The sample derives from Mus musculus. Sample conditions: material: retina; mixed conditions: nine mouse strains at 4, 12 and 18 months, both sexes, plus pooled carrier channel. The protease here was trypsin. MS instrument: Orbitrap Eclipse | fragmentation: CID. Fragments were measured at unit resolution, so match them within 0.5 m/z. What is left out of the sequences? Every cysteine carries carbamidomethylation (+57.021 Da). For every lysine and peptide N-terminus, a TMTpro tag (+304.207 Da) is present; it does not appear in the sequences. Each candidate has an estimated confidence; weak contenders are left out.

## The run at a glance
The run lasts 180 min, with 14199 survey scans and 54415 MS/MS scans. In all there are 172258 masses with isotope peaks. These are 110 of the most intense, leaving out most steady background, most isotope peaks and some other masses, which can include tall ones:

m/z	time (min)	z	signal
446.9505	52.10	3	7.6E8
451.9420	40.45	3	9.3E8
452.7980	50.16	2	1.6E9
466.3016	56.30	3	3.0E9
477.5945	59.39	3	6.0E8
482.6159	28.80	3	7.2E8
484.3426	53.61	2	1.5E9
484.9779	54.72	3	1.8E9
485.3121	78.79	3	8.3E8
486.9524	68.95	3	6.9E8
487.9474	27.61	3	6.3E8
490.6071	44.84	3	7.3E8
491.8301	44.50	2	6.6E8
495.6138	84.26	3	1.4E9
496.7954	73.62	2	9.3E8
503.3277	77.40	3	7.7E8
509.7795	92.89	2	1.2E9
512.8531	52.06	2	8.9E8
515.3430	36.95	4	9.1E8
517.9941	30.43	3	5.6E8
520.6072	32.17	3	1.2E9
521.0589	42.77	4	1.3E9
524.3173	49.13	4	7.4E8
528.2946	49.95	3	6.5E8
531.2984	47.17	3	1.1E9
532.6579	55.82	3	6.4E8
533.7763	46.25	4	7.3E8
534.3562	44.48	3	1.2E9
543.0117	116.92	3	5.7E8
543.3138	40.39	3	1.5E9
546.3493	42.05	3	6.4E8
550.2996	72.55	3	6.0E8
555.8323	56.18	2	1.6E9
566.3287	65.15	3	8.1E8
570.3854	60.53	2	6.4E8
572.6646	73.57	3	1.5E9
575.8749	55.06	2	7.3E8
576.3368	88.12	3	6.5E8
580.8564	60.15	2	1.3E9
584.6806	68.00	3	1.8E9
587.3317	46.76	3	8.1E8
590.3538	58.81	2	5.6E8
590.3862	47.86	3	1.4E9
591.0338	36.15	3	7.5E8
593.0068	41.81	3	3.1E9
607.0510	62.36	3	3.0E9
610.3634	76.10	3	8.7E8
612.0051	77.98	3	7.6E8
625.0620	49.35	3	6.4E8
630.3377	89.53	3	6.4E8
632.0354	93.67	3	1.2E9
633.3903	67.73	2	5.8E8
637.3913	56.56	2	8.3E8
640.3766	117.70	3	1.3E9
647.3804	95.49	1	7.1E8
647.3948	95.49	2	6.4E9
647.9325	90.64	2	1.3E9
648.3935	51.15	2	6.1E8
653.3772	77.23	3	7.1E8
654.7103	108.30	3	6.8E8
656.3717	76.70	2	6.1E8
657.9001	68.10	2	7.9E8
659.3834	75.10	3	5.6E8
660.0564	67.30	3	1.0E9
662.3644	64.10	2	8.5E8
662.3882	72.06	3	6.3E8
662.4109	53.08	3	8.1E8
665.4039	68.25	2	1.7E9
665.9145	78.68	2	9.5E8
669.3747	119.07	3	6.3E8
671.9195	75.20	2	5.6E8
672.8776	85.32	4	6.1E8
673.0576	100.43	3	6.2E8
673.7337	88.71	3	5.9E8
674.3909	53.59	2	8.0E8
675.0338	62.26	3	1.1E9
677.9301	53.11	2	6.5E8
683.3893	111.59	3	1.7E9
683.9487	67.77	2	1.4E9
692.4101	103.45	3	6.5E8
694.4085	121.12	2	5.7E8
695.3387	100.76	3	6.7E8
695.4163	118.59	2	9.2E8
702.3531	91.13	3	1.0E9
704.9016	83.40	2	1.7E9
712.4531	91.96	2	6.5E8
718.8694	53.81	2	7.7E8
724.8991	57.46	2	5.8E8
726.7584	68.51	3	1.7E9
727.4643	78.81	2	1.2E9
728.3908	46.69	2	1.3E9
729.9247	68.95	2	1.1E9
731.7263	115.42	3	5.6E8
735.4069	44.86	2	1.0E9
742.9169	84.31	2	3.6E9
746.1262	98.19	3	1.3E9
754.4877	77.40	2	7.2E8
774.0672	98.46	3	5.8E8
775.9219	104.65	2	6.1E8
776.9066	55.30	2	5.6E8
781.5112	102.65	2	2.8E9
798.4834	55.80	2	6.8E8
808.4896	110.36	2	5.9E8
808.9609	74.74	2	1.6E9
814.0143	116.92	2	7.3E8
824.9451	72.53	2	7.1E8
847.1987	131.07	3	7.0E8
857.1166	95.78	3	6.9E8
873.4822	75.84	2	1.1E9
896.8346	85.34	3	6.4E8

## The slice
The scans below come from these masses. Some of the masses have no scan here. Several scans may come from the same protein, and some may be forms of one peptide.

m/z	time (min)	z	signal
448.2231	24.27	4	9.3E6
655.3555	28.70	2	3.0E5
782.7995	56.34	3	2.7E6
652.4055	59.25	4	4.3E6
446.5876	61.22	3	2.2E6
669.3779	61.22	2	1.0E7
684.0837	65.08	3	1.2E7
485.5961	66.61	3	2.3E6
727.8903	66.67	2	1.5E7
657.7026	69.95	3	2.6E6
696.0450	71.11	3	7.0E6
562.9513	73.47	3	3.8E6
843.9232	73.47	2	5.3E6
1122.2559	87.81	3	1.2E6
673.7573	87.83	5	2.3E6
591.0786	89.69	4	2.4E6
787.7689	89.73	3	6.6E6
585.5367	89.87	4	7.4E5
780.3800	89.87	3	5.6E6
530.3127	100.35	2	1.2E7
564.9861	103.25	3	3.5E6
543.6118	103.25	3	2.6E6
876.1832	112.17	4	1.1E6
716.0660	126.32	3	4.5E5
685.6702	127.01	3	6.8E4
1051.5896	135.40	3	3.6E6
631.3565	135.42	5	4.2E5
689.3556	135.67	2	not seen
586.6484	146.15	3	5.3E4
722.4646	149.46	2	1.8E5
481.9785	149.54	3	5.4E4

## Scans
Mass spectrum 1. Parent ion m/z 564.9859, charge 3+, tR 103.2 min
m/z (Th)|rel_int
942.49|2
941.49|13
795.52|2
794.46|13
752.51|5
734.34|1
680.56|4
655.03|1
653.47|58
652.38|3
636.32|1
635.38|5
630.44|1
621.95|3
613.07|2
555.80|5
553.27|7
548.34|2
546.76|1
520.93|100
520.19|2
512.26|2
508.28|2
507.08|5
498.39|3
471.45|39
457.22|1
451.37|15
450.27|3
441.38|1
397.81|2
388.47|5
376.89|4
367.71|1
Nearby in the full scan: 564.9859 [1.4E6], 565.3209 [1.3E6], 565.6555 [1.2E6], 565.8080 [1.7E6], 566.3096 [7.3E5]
Top hit: DFINFVSDK (secure)
Identified fragments:
y1: 451.37
y3: 653.47
y4: 752.51
y4++: 376.89
y5++: 450.27
b3: 680.56
b4: 794.46
b5: 941.49
b5++: 471.45
b6++: 520.93
b8++: 621.95
y2-H2O: 548.34
y3-H2O: 635.38
y6-H2O++: 498.39
a3: 652.38
y3-H2O isotope: 636.32
b4 isotope: 795.52
b5 isotope: 942.49

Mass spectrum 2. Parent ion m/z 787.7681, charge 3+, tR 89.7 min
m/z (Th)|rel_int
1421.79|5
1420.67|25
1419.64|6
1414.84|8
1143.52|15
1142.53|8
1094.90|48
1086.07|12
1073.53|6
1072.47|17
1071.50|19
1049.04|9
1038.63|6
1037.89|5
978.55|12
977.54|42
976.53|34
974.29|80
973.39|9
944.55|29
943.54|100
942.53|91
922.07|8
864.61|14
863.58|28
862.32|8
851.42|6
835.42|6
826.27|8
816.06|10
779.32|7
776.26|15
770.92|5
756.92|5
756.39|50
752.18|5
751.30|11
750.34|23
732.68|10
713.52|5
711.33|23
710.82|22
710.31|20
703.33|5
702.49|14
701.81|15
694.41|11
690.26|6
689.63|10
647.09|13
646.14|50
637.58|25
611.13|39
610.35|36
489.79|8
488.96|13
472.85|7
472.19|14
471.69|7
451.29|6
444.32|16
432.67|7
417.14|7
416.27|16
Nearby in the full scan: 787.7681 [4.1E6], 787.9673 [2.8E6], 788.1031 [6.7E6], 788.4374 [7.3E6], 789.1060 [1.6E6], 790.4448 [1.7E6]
Top hit: ASSSILINEAEPTTNIQIR (probable)
Identified fragments:
y3: 416.27
y8: 942.53
y8++: 471.69
y9: 1071.50
y10: 1142.53
b6: 863.58
b7: 976.53
b7++: 488.96
b9++: 610.35
b10++: 646.14
b11: 1419.64
b11++: 710.82
b16++: 973.39
b17++: 1037.89
a6: 835.42
b6 isotope: 864.61
y9 isotope: 1072.47

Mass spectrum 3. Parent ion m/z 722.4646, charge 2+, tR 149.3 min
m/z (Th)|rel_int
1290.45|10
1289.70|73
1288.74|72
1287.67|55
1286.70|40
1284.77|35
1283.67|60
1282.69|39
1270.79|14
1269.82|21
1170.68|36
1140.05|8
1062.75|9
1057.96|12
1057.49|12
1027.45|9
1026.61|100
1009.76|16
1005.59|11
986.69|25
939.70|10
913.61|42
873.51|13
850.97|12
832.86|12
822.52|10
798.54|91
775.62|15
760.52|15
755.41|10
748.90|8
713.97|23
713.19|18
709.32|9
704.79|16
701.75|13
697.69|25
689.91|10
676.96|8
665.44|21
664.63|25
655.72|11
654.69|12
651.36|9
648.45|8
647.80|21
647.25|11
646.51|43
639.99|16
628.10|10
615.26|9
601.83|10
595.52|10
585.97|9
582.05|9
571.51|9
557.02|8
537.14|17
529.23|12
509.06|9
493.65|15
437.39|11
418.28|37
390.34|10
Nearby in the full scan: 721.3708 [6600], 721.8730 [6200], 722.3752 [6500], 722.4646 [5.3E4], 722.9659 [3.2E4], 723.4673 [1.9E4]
Top hit: LLDNLLALVR (secure)
Identified fragments:
y5: 571.51
y7: 798.54
y8: 913.61
y9: 1026.61
b1: 418.28
b3: 646.51
b4: 760.52
b5: 873.51
b6: 986.69
b8: 1170.68
b9: 1269.82
a1: 390.34
y9 isotope: 1027.45
b9 isotope: 1270.79

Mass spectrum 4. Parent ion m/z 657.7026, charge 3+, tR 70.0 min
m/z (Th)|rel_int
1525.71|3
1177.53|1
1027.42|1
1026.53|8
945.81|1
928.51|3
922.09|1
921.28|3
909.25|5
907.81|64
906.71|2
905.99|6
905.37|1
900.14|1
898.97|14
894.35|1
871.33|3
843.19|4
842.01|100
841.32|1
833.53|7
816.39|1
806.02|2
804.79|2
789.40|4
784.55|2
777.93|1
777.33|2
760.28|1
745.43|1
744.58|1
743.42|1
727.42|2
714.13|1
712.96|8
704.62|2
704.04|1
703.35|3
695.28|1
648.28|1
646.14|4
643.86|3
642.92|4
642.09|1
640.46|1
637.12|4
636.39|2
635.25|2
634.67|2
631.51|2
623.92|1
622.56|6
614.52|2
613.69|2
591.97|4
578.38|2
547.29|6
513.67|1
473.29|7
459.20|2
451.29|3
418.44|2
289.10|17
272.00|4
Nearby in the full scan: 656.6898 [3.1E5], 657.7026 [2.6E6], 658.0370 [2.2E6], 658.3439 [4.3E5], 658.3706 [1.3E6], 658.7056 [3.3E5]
Top hit: LEIERPILGQNDNR (secure)
Identified fragments:
y2: 289.10
y5: 646.14
y6: 703.35
y7: 816.39
y9: 1026.53
y10++: 591.97
y12++: 712.96
y13++: 777.33
b1: 418.44
b2: 547.29
b4: 789.40
b5++: 473.29
b11++: 784.55
b12++: 842.01
b13++: 898.97
y2-NH3: 272.00
b5-NH3: 928.51
y9 isotope: 1027.42

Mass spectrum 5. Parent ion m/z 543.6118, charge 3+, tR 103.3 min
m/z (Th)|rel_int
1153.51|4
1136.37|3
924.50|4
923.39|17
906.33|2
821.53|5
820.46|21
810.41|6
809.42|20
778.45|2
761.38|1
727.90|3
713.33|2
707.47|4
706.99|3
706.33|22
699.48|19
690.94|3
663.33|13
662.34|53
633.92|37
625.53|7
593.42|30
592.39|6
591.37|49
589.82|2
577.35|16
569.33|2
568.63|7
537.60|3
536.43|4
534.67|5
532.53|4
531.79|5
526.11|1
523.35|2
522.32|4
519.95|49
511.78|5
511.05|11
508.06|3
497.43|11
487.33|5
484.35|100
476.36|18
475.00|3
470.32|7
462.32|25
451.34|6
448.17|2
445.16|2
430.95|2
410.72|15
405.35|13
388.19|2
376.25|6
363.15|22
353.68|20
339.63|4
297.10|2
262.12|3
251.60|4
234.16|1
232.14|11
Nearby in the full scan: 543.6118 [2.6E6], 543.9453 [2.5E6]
Top hit: ACGLNFADLMGR (secure)
Identified fragments:
y2: 232.14
y3: 363.15
y4: 476.36
y5: 591.37
y6: 662.34
y7: 809.42
y7++: 405.35
y8: 923.39
y8++: 462.32
b1: 376.25
b2: 536.43
b3: 593.42
b4: 706.33
b4++: 353.68
b5: 820.46
b5++: 410.72
b6++: 484.35
b7++: 519.95
b8: 1153.51
b8++: 577.35
b9++: 633.92
b10++: 699.48
b11++: 727.90
b7-H2O++: 511.05
y5 isotope: 592.39
y6 isotope: 663.33
y7 isotope: 810.41
b5 isotope: 821.53
y8 isotope: 924.50

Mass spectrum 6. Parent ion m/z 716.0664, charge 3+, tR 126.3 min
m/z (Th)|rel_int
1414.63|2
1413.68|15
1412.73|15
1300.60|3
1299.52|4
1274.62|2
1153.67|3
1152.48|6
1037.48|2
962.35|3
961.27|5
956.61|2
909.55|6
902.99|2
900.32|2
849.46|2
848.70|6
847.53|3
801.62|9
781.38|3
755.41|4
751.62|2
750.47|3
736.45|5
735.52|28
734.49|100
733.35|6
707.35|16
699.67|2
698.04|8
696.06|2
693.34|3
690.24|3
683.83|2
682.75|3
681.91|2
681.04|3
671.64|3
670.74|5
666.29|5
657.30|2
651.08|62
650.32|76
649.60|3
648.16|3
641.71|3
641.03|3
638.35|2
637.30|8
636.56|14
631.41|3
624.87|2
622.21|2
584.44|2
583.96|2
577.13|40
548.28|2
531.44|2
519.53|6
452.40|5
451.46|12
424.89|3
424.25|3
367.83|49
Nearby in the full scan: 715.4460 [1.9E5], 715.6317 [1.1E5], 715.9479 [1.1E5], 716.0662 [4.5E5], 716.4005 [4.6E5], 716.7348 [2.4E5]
Top hit: FTDIQQDFLPWK (secure)
Identified fragments:
y1: 451.46
y2: 637.30
y3: 734.49
y3++: 367.83
y4: 847.53
b4: 781.38
b5: 909.55
b6: 1037.48
b6++: 519.53
b7: 1152.48
b7++: 577.13
b8: 1299.52
b8++: 650.32
b9: 1412.73
b9++: 707.35
b10++: 755.41
y2 isotope: 638.35
y3 isotope: 735.52
b7 isotope: 1153.67
b8 isotope: 1300.60
b9 isotope: 1413.68

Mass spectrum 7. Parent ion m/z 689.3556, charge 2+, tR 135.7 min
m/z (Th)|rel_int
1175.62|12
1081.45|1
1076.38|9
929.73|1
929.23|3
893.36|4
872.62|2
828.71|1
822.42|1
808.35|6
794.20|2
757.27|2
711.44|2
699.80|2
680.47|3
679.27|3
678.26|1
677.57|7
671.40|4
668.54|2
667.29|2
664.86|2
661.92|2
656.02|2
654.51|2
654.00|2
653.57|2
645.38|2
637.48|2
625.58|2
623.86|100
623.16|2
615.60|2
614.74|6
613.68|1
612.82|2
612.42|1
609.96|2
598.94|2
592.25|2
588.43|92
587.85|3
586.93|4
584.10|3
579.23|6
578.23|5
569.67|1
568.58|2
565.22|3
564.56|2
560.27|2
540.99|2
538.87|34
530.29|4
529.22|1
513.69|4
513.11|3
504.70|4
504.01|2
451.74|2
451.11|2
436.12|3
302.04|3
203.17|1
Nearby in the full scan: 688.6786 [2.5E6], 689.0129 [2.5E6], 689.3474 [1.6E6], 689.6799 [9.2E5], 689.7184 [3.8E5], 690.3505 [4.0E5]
Top hit: MSSFGDFVAL (probable)
Identified fragments:
y3: 302.04
b1: 436.12
b6: 929.23
b7: 1076.38
b8: 1175.62
b3-H2O: 592.25

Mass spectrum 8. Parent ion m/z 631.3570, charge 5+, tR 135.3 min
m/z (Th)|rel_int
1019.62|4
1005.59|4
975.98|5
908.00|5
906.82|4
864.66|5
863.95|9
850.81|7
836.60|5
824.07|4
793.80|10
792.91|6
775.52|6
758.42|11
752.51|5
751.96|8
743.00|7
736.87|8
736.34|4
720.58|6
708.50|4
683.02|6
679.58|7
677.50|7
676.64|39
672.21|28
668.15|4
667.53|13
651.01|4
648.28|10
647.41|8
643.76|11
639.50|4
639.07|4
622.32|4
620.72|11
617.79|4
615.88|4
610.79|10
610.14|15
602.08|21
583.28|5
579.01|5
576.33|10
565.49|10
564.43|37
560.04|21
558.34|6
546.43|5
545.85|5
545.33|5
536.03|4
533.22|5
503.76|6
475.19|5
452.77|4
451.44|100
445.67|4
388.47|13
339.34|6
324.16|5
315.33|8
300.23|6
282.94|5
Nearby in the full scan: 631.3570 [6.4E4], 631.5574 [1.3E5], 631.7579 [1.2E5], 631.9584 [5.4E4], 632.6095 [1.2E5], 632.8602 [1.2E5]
Top hit: VATAQDDITGDGTTSNVLIIGELLK (secure)
Identified fragments:
y1: 451.44
y2: 564.43
y8++: 602.08
b3: 576.33
b4: 647.41
b5: 775.52
b5++: 388.47
b7: 1005.59
b8++: 560.04
b17++: 975.98
b3-H2O: 558.34
b5-NH3: 758.42
y2 isotope: 565.49

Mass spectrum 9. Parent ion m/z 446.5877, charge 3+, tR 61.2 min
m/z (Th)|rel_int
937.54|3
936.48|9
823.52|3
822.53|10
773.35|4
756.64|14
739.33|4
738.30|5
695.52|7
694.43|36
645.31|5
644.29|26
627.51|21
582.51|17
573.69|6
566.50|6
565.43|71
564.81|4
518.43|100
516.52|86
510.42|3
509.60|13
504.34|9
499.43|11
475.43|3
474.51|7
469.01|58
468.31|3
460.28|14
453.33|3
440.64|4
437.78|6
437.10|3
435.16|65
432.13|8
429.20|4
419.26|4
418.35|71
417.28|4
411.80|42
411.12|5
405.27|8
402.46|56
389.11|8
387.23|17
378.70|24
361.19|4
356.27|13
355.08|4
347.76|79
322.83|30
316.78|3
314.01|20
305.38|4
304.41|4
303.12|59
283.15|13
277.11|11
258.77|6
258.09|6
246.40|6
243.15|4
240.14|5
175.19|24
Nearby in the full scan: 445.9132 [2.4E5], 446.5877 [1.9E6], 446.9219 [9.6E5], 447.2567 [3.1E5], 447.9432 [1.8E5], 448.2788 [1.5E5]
Top hit: LFEQNVQR (secure)
Identified fragments:
y1: 175.19
y2: 303.12
y3: 402.46
y4: 516.52
y4++: 258.77
y5: 644.29
y5++: 322.83
y6: 773.35
y6++: 387.23
b1: 418.35
b2: 565.43
b3: 694.43
b4: 822.53
b4++: 411.80
b5: 936.48
b5++: 469.01
b6++: 518.43
b7++: 582.51
b6-H2O++: 509.60
b1 isotope: 419.26
b2 isotope: 566.50
y5 isotope: 645.31
b3 isotope: 695.52
b4 isotope: 823.52
b5 isotope: 937.54

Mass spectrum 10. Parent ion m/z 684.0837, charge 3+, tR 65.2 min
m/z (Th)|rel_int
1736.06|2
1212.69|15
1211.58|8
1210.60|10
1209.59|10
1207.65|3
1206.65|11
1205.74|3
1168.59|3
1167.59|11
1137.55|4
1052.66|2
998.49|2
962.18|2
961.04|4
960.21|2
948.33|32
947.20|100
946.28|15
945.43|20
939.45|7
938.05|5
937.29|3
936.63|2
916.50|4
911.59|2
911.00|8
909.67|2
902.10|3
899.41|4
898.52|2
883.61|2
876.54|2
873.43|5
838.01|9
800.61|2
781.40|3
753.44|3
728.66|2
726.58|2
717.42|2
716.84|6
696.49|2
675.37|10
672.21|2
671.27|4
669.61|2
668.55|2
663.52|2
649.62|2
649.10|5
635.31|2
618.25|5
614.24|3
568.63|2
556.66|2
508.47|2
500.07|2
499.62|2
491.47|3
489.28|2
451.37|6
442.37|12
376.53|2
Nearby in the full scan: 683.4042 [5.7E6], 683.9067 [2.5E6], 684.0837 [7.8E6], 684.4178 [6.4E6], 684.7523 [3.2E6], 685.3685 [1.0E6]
Top hit: AIEGTYIDKK (secure)
Identified fragments:
y1: 451.37
y2: 883.61
y2++: 442.37
y3: 998.49
y7++: 716.84
y8++: 781.40
y9++: 838.01
b2: 489.28
b3: 618.25
b4: 675.37
b6: 939.45
b7: 1052.66
b8: 1167.59
b9++: 800.61
b8 isotope: 1168.59

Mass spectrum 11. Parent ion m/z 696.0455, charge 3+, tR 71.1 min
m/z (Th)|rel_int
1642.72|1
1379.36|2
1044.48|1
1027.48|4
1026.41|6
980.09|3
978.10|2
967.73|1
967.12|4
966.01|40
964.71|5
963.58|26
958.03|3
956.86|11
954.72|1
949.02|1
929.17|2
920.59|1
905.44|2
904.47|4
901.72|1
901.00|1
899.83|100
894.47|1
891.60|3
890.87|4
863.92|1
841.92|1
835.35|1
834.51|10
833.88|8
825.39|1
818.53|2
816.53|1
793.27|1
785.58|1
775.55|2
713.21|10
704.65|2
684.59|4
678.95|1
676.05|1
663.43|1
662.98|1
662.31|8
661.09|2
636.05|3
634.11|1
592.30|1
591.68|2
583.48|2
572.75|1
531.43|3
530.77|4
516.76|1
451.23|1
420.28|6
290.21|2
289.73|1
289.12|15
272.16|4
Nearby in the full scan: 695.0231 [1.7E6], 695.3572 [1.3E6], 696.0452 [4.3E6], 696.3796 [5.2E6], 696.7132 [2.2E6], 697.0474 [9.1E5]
Compared with scan 4, this peptide measures about 115.03 Da heavier. Recurring here: that scan's y2, y9, y10++ and y12++. Shifted by that mass, divided by the ion's charge: that scan's b2 to 662.31 (b3 here), b4 to 904.47 (b5 here), b5++ to 530.77 (b6++ here), b12++ to 899.83 (b13++ here), b13++ to 956.86 (b14++ here).
Top hit: DLEIERPILGQNDNR (secure)
Identified fragments:
y2: 289.12
y9: 1026.41
y10++: 591.68
y12++: 713.21
y14++: 833.88
b1: 420.28
b3: 662.31
b5: 904.47
b6++: 530.77
b8++: 636.05
b13++: 899.83
b14++: 956.86
y2-NH3: 272.16
b5 isotope: 905.44
y9 isotope: 1027.48

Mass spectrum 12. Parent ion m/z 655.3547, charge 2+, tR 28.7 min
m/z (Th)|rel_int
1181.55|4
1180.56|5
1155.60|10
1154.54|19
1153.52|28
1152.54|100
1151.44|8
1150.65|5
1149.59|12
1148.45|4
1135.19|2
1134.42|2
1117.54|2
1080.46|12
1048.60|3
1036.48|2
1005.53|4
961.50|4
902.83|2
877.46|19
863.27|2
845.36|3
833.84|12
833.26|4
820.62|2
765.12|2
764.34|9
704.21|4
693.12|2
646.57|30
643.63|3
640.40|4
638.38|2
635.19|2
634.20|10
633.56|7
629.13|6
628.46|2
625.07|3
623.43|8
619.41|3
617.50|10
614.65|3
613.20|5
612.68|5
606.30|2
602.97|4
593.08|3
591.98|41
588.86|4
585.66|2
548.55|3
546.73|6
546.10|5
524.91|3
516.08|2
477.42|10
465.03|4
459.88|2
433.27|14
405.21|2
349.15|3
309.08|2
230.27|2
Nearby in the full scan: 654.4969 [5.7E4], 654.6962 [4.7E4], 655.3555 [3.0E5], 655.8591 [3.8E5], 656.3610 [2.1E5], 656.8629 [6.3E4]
Top hit: QIASEQSSR (secure)
Identified fragments:
y3: 349.15
y4: 477.42
y5: 606.30
y7: 764.34
y8: 877.46
b1: 433.27
b3: 617.50
b6: 961.50
b7: 1048.60
b8-H2O: 1117.54
a1: 405.21
parent-H2O++: 646.57

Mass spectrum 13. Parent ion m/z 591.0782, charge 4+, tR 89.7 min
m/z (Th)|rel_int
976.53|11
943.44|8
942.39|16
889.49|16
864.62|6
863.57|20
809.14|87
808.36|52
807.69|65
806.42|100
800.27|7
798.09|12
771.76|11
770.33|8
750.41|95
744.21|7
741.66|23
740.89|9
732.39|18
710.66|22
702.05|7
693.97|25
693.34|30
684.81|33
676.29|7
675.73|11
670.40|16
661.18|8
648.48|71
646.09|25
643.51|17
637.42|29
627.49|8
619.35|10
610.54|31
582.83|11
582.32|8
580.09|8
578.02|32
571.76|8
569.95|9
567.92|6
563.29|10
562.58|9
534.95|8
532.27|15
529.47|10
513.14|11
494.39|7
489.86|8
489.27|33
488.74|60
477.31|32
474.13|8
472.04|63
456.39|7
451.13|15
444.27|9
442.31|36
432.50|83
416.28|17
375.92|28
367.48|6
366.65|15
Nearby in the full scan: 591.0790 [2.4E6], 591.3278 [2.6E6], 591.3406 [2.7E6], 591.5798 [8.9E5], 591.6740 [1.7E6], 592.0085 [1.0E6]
The same neutral mass as scan 2, at another charge and at about the same time. The peaks in common include scan 2's b6, b7, b9++, b10++, b11++, y3, y8 and y8++.
Top hit: ASSSILINEAEPTTNIQIR (secure)
Identified fragments:
y3: 416.28
y4: 529.47
y5: 643.51
y8: 942.39
y8++: 472.04
y10++: 571.76
y12++: 693.34
y14++: 806.42
b4: 637.42
b6: 863.57
b7: 976.53
b9++: 610.54
b10++: 646.09
b11++: 710.66
b3-H2O: 532.27
b4-H2O: 619.35
b5-H2O: 732.39
b6 isotope: 864.62
y8 isotope: 943.44

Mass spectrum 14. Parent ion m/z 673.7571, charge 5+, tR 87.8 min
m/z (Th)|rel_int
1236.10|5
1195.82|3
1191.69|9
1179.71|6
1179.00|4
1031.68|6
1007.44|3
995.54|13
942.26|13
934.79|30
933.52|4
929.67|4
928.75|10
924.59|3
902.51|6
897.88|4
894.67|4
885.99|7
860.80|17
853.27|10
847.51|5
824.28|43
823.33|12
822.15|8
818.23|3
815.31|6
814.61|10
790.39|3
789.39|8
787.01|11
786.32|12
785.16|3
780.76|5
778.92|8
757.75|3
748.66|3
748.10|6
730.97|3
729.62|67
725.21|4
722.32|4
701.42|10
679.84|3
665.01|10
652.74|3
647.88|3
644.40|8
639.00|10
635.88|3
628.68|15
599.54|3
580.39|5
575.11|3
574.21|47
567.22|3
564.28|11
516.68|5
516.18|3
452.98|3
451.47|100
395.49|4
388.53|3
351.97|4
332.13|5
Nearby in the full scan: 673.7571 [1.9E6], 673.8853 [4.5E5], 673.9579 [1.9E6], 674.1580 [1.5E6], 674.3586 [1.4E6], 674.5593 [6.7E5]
Top hit: QLENLEQQKYDDEDISEDIK (secure)
Identified fragments:
y1: 451.47
y2: 564.28
y11++: 823.33
y14+++: 778.92
b4: 789.39
b5: 902.51
b9++: 860.80
b10++: 942.26
y11-H2O++: 814.61

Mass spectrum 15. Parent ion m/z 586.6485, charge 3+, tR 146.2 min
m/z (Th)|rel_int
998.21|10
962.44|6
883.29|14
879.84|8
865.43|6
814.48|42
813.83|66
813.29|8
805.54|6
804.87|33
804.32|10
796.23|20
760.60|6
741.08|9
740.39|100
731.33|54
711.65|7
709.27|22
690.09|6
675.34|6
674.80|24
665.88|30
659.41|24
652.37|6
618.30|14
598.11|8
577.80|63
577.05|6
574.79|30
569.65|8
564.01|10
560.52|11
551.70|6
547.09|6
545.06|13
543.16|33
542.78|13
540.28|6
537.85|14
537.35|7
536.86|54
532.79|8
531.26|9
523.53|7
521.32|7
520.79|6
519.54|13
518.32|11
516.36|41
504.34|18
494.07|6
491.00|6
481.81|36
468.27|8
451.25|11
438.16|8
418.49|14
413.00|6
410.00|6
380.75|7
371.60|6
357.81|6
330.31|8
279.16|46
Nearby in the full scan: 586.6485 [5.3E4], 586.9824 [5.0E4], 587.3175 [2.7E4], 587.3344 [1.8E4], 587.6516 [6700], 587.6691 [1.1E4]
Top hit: IIGATDSSGELMFL (probable)
Identified fragments:
y2: 279.16
y5: 652.37
y6: 709.27
y7: 796.23
y8: 883.29
y9: 998.21
b2: 531.26
b4: 659.41
b5: 760.60
b7: 962.44
b7++: 481.81
b10++: 618.30
b11++: 674.80
b12++: 740.39
b13++: 813.83
b8-H2O++: 516.36
b11-H2O++: 665.88
b12-H2O++: 731.33
b13-H2O++: 804.87

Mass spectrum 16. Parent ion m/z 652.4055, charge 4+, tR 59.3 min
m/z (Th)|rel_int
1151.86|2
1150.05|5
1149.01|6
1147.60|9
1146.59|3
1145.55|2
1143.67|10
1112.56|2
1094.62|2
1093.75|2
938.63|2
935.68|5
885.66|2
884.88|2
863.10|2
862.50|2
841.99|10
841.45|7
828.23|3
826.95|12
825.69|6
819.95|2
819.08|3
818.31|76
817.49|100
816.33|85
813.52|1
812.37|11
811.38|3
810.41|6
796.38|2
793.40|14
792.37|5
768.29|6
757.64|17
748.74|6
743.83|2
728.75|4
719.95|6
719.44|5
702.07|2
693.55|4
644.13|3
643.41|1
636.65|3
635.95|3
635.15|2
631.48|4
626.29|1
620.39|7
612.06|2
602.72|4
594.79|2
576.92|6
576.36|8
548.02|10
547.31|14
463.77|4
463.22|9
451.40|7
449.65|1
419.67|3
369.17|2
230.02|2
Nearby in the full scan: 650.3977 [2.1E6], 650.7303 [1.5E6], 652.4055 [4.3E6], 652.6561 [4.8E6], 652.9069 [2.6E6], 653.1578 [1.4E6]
Top hit: KTSPEFSQPLKK (secure)
Identified fragments:
y1: 451.40
y4: 1093.75
y4++: 547.31
y7++: 728.75
y8++: 793.40
y9++: 841.99
y11++: 935.68
b3++: 463.22
b5: 1151.86
b5++: 576.36
b7++: 693.55
b8++: 757.64
y4 isotope: 1094.62

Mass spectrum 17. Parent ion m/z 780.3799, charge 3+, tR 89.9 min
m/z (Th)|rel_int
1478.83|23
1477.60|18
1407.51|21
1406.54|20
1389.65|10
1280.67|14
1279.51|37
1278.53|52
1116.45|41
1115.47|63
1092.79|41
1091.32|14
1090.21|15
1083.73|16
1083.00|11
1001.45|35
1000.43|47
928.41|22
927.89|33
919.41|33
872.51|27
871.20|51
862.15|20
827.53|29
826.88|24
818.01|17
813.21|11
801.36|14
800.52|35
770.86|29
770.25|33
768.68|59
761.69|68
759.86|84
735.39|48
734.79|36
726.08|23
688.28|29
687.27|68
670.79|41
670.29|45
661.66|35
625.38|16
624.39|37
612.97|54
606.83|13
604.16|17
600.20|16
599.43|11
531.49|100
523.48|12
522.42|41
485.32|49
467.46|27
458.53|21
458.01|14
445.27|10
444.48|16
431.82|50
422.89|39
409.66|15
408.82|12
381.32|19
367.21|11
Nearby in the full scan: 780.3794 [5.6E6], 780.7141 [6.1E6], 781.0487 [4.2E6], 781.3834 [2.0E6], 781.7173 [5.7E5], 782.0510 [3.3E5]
Top hit: AFTHTAQYDEAISDYFR (secure)
Identified fragments:
y3: 485.32
y4: 600.20
y5: 687.27
y6: 800.52
y8: 1000.43
y9: 1115.47
y10: 1278.53
y11: 1406.54
y12: 1477.60
b3: 624.39
b4++: 381.32
b5++: 431.82
b6++: 467.46
b7++: 531.49
b8++: 612.97
b9++: 670.29
b10++: 734.79
b11++: 770.25
b12++: 826.88
b14++: 927.89
b16++: 1083.00
b12-H2O++: 818.01
b3 isotope: 625.38
y5 isotope: 688.28
y6 isotope: 801.36
y8 isotope: 1001.45
y9 isotope: 1116.45
y10 isotope: 1279.51
y11 isotope: 1407.51

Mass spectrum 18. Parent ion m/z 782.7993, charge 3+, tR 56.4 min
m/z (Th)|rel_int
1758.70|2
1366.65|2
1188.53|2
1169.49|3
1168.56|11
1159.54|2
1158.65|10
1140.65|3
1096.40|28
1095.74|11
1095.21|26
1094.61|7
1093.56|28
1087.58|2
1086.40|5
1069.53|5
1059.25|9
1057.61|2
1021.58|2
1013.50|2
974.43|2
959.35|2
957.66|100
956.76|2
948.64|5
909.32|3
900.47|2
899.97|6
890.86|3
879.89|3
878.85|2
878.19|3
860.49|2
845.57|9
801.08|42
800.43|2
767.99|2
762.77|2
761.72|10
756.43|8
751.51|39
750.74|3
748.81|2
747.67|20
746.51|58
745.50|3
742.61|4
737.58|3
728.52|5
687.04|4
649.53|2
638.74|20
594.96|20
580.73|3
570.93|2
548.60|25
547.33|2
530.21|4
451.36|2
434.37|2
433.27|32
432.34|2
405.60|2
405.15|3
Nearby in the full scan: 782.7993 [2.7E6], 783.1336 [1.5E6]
Top hit: QPPKEPSEVPTPK (secure)
Identified fragments:
y1: 451.36
y3: 649.53
y4: 746.51
y5: 845.57
y8: 1158.65
y11++: 909.32
y12++: 957.66
y12+++: 638.74
b1: 433.27
b5++: 594.96
b7++: 687.04
b8++: 751.51
b9++: 801.08
y4-H2O: 728.52
y8-H2O: 1140.65
b8-H2O++: 742.61
y4 isotope: 747.67
y8 isotope: 1159.54

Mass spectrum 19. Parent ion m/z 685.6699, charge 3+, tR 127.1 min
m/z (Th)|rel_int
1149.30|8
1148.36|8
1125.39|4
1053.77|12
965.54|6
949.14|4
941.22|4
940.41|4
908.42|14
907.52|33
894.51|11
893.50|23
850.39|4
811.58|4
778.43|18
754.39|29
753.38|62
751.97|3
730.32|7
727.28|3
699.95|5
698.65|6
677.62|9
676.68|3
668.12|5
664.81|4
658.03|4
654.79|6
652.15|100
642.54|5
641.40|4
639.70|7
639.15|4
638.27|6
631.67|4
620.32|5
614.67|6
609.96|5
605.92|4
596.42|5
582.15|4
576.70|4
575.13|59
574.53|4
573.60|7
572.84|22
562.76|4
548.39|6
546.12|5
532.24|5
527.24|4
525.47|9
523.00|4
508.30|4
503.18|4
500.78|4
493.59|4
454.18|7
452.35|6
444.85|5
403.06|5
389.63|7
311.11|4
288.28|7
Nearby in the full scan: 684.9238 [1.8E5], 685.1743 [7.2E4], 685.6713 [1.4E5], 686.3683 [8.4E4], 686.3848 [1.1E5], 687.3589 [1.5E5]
Top hit: FWDPGPSADPFMDLR (secure)
Identified fragments:
y2: 288.28
y6: 778.43
y7: 893.50
y10++: 575.13
y12++: 652.15
b1: 452.35
b3: 753.38
b5: 907.52
b8-H2O++: 572.84
b3 isotope: 754.39
y7 isotope: 894.51
b5 isotope: 908.42

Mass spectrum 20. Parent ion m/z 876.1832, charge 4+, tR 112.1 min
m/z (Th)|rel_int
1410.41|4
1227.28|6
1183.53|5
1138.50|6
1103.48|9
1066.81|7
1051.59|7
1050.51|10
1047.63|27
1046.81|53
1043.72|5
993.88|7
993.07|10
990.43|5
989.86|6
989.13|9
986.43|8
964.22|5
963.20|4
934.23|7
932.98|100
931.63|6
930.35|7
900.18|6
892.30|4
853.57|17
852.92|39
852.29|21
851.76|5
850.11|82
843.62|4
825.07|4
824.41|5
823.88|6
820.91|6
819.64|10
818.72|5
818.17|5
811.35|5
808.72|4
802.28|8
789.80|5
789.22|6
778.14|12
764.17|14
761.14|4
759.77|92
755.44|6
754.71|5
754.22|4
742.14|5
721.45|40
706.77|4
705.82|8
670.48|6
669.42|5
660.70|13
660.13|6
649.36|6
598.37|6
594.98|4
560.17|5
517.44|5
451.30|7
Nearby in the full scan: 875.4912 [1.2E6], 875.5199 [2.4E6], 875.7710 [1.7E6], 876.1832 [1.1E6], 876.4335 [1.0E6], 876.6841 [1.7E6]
Top hit: ACIENGTSCIDICGEPQFLELMHAK (secure)
Identified fragments:
y1: 451.30
y10++: 759.77
y12++: 852.92
y14++: 989.13
y15++: 1046.81
y16++: 1103.48
b3: 649.36
b4: 778.14
b5: 892.30
b7: 1050.51
b10++: 705.82
b12++: 819.64
b15++: 993.07
b7 isotope: 1051.59

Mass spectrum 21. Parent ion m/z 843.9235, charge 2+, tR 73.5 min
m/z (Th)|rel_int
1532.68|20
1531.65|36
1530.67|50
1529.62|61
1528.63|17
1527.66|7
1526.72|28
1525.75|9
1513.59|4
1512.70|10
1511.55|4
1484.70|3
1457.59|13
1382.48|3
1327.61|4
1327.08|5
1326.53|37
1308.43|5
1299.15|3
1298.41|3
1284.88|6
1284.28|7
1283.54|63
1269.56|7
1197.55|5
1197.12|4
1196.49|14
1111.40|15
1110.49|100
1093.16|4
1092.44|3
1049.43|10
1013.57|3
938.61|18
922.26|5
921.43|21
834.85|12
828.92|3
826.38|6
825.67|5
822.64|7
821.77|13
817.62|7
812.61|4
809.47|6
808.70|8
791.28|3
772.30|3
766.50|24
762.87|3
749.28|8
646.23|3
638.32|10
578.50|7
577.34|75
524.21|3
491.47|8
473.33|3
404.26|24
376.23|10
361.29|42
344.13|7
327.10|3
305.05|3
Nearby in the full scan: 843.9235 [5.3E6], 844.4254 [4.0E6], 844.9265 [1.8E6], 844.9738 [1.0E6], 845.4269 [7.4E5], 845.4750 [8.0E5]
Top hit: VSFQATGDSEWR (secure)
Identified fragments:
y2: 361.29
y4: 577.34
y6: 749.28
y8: 921.43
y9: 1049.43
y10: 1196.49
y11: 1283.54
b1: 404.26
b2: 491.47
b3: 638.32
b4: 766.50
b6: 938.61
b8: 1110.49
b9: 1197.55
b10: 1326.53
b11: 1512.70
y2-NH3: 344.13
b2-H2O: 473.33
a1: 376.23
a11: 1484.70
parent-H2O++: 834.85
y4 isotope: 578.50
y8 isotope: 922.26
b8 isotope: 1111.40
b11 isotope: 1513.59

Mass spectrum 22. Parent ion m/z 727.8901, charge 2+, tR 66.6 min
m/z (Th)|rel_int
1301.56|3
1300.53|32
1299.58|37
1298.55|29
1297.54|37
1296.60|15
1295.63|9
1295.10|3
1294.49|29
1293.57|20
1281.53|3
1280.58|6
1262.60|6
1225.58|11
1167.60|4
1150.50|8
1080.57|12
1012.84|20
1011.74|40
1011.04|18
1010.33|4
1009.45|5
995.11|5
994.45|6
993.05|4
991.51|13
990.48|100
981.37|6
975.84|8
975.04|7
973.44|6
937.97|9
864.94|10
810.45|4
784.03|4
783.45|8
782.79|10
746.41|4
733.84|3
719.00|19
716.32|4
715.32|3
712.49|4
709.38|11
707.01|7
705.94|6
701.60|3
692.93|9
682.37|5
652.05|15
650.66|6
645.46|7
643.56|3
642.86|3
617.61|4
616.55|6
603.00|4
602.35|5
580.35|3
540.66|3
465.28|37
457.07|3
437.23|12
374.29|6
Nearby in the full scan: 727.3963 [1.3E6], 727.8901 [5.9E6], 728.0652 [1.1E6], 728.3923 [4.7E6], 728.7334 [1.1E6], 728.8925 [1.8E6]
Top hit: CPFTGNVSIR (secure)
Identified fragments:
y6: 645.46
y7: 746.41
y9: 990.48
b1: 465.28
b3: 709.38
b4: 810.45
b6: 981.37
b7: 1080.57
b8: 1167.60
b9: 1280.58
y9-NH3: 973.44
b8-NH3: 1150.50
b9-H2O: 1262.60
a1: 437.23
parent-H2O++: 719.00
y9 isotope: 991.51
b9 isotope: 1281.53

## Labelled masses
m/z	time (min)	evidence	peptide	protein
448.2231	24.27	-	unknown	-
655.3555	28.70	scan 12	QIASEQSSR	Sccpdh
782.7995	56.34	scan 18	QPPKEPSEVPTPK	a variant or close relative of Hmga1
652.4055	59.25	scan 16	KTSPEFSQPLKK	Tmx1
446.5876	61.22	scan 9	LFEQNVQR	Ube2m
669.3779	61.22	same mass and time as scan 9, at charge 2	LFEQNVQR	Ube2m
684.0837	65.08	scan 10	AIEGTYIDKK	Rps11
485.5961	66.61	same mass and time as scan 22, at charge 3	CPFTGNVSIR	Rps11
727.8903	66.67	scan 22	CPFTGNVSIR	Rps11
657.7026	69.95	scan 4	LEIERPILGQNDNR	Ndrg3
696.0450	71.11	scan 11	DLEIERPILGQNDNR	Ndrg3
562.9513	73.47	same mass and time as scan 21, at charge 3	VSFQATGDSEWR	C1qbp
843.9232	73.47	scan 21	VSFQATGDSEWR	C1qbp
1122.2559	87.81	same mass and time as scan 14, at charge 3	QLENLEQQKYDDEDISEDIK	Atp6v1h
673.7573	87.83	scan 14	QLENLEQQKYDDEDISEDIK	Atp6v1h
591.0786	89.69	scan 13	ASSSILINEAEPTTNIQIR	Nsfl1c
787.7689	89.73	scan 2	ASSSILINEAEPTTNIQIR	Nsfl1c
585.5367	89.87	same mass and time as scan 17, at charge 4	AFTHTAQYDEAISDYFR	Atic
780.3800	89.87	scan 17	AFTHTAQYDEAISDYFR	Atic
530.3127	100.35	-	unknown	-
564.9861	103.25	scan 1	DFINFVSDK	Tmx1
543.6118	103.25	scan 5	ACGLNFADLMGR	Vat1
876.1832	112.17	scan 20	ACIENGTSCIDICGEPQFLELMHAK	Sccpdh
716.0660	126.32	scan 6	FTDIQQDFLPWK	Mta1
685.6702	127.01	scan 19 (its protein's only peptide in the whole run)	FWDPGPSADPFMDLR	Abca7 (rests on one peptide)
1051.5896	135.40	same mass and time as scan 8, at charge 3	VATAQDDITGDGTTSNVLIIGELLK	Cct6a
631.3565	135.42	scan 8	VATAQDDITGDGTTSNVLIIGELLK	Cct6a
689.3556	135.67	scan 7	MSSFGDFVAL	Atic
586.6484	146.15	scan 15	IIGATDSSGELMFL	Cbx3 (or a close relative)
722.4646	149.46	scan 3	LLDNLLALVR	Xpo5
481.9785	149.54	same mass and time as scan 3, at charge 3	LLDNLLALVR	Xpo5

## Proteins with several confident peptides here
- Scans 1 and 16: 2 peptides of Thioredoxin-related transmembrane protein 1 (Tmx1, Q8VBT0). These scans cover residues 122-130 and 221-232 of its 278 residues.
- Scans 4 and 11: 2 peptides of Protein NDRG3 (Ndrg3, Q9QYF9). These scans cover residues 234-248 of its 375 residues.
- Scans 7 and 17: 2 peptides of Bifunctional purine biosynthesis protein ATIC (Atic, Q9CWJ9). These scans cover residues 178-194 and 312-321 of its 592 residues.
- Scans 10 and 22: 2 peptides of Small ribosomal subunit protein uS17 (Rps11, P62281). These scans cover residues 50-69 of its 158 residues.
- Scans 12 and 20: 2 peptides of Saccharopine dehydrogenase-like oxidoreductase (Sccpdh, Q8R127). These scans cover residues 31-39 and 112-136 of its 429 residues.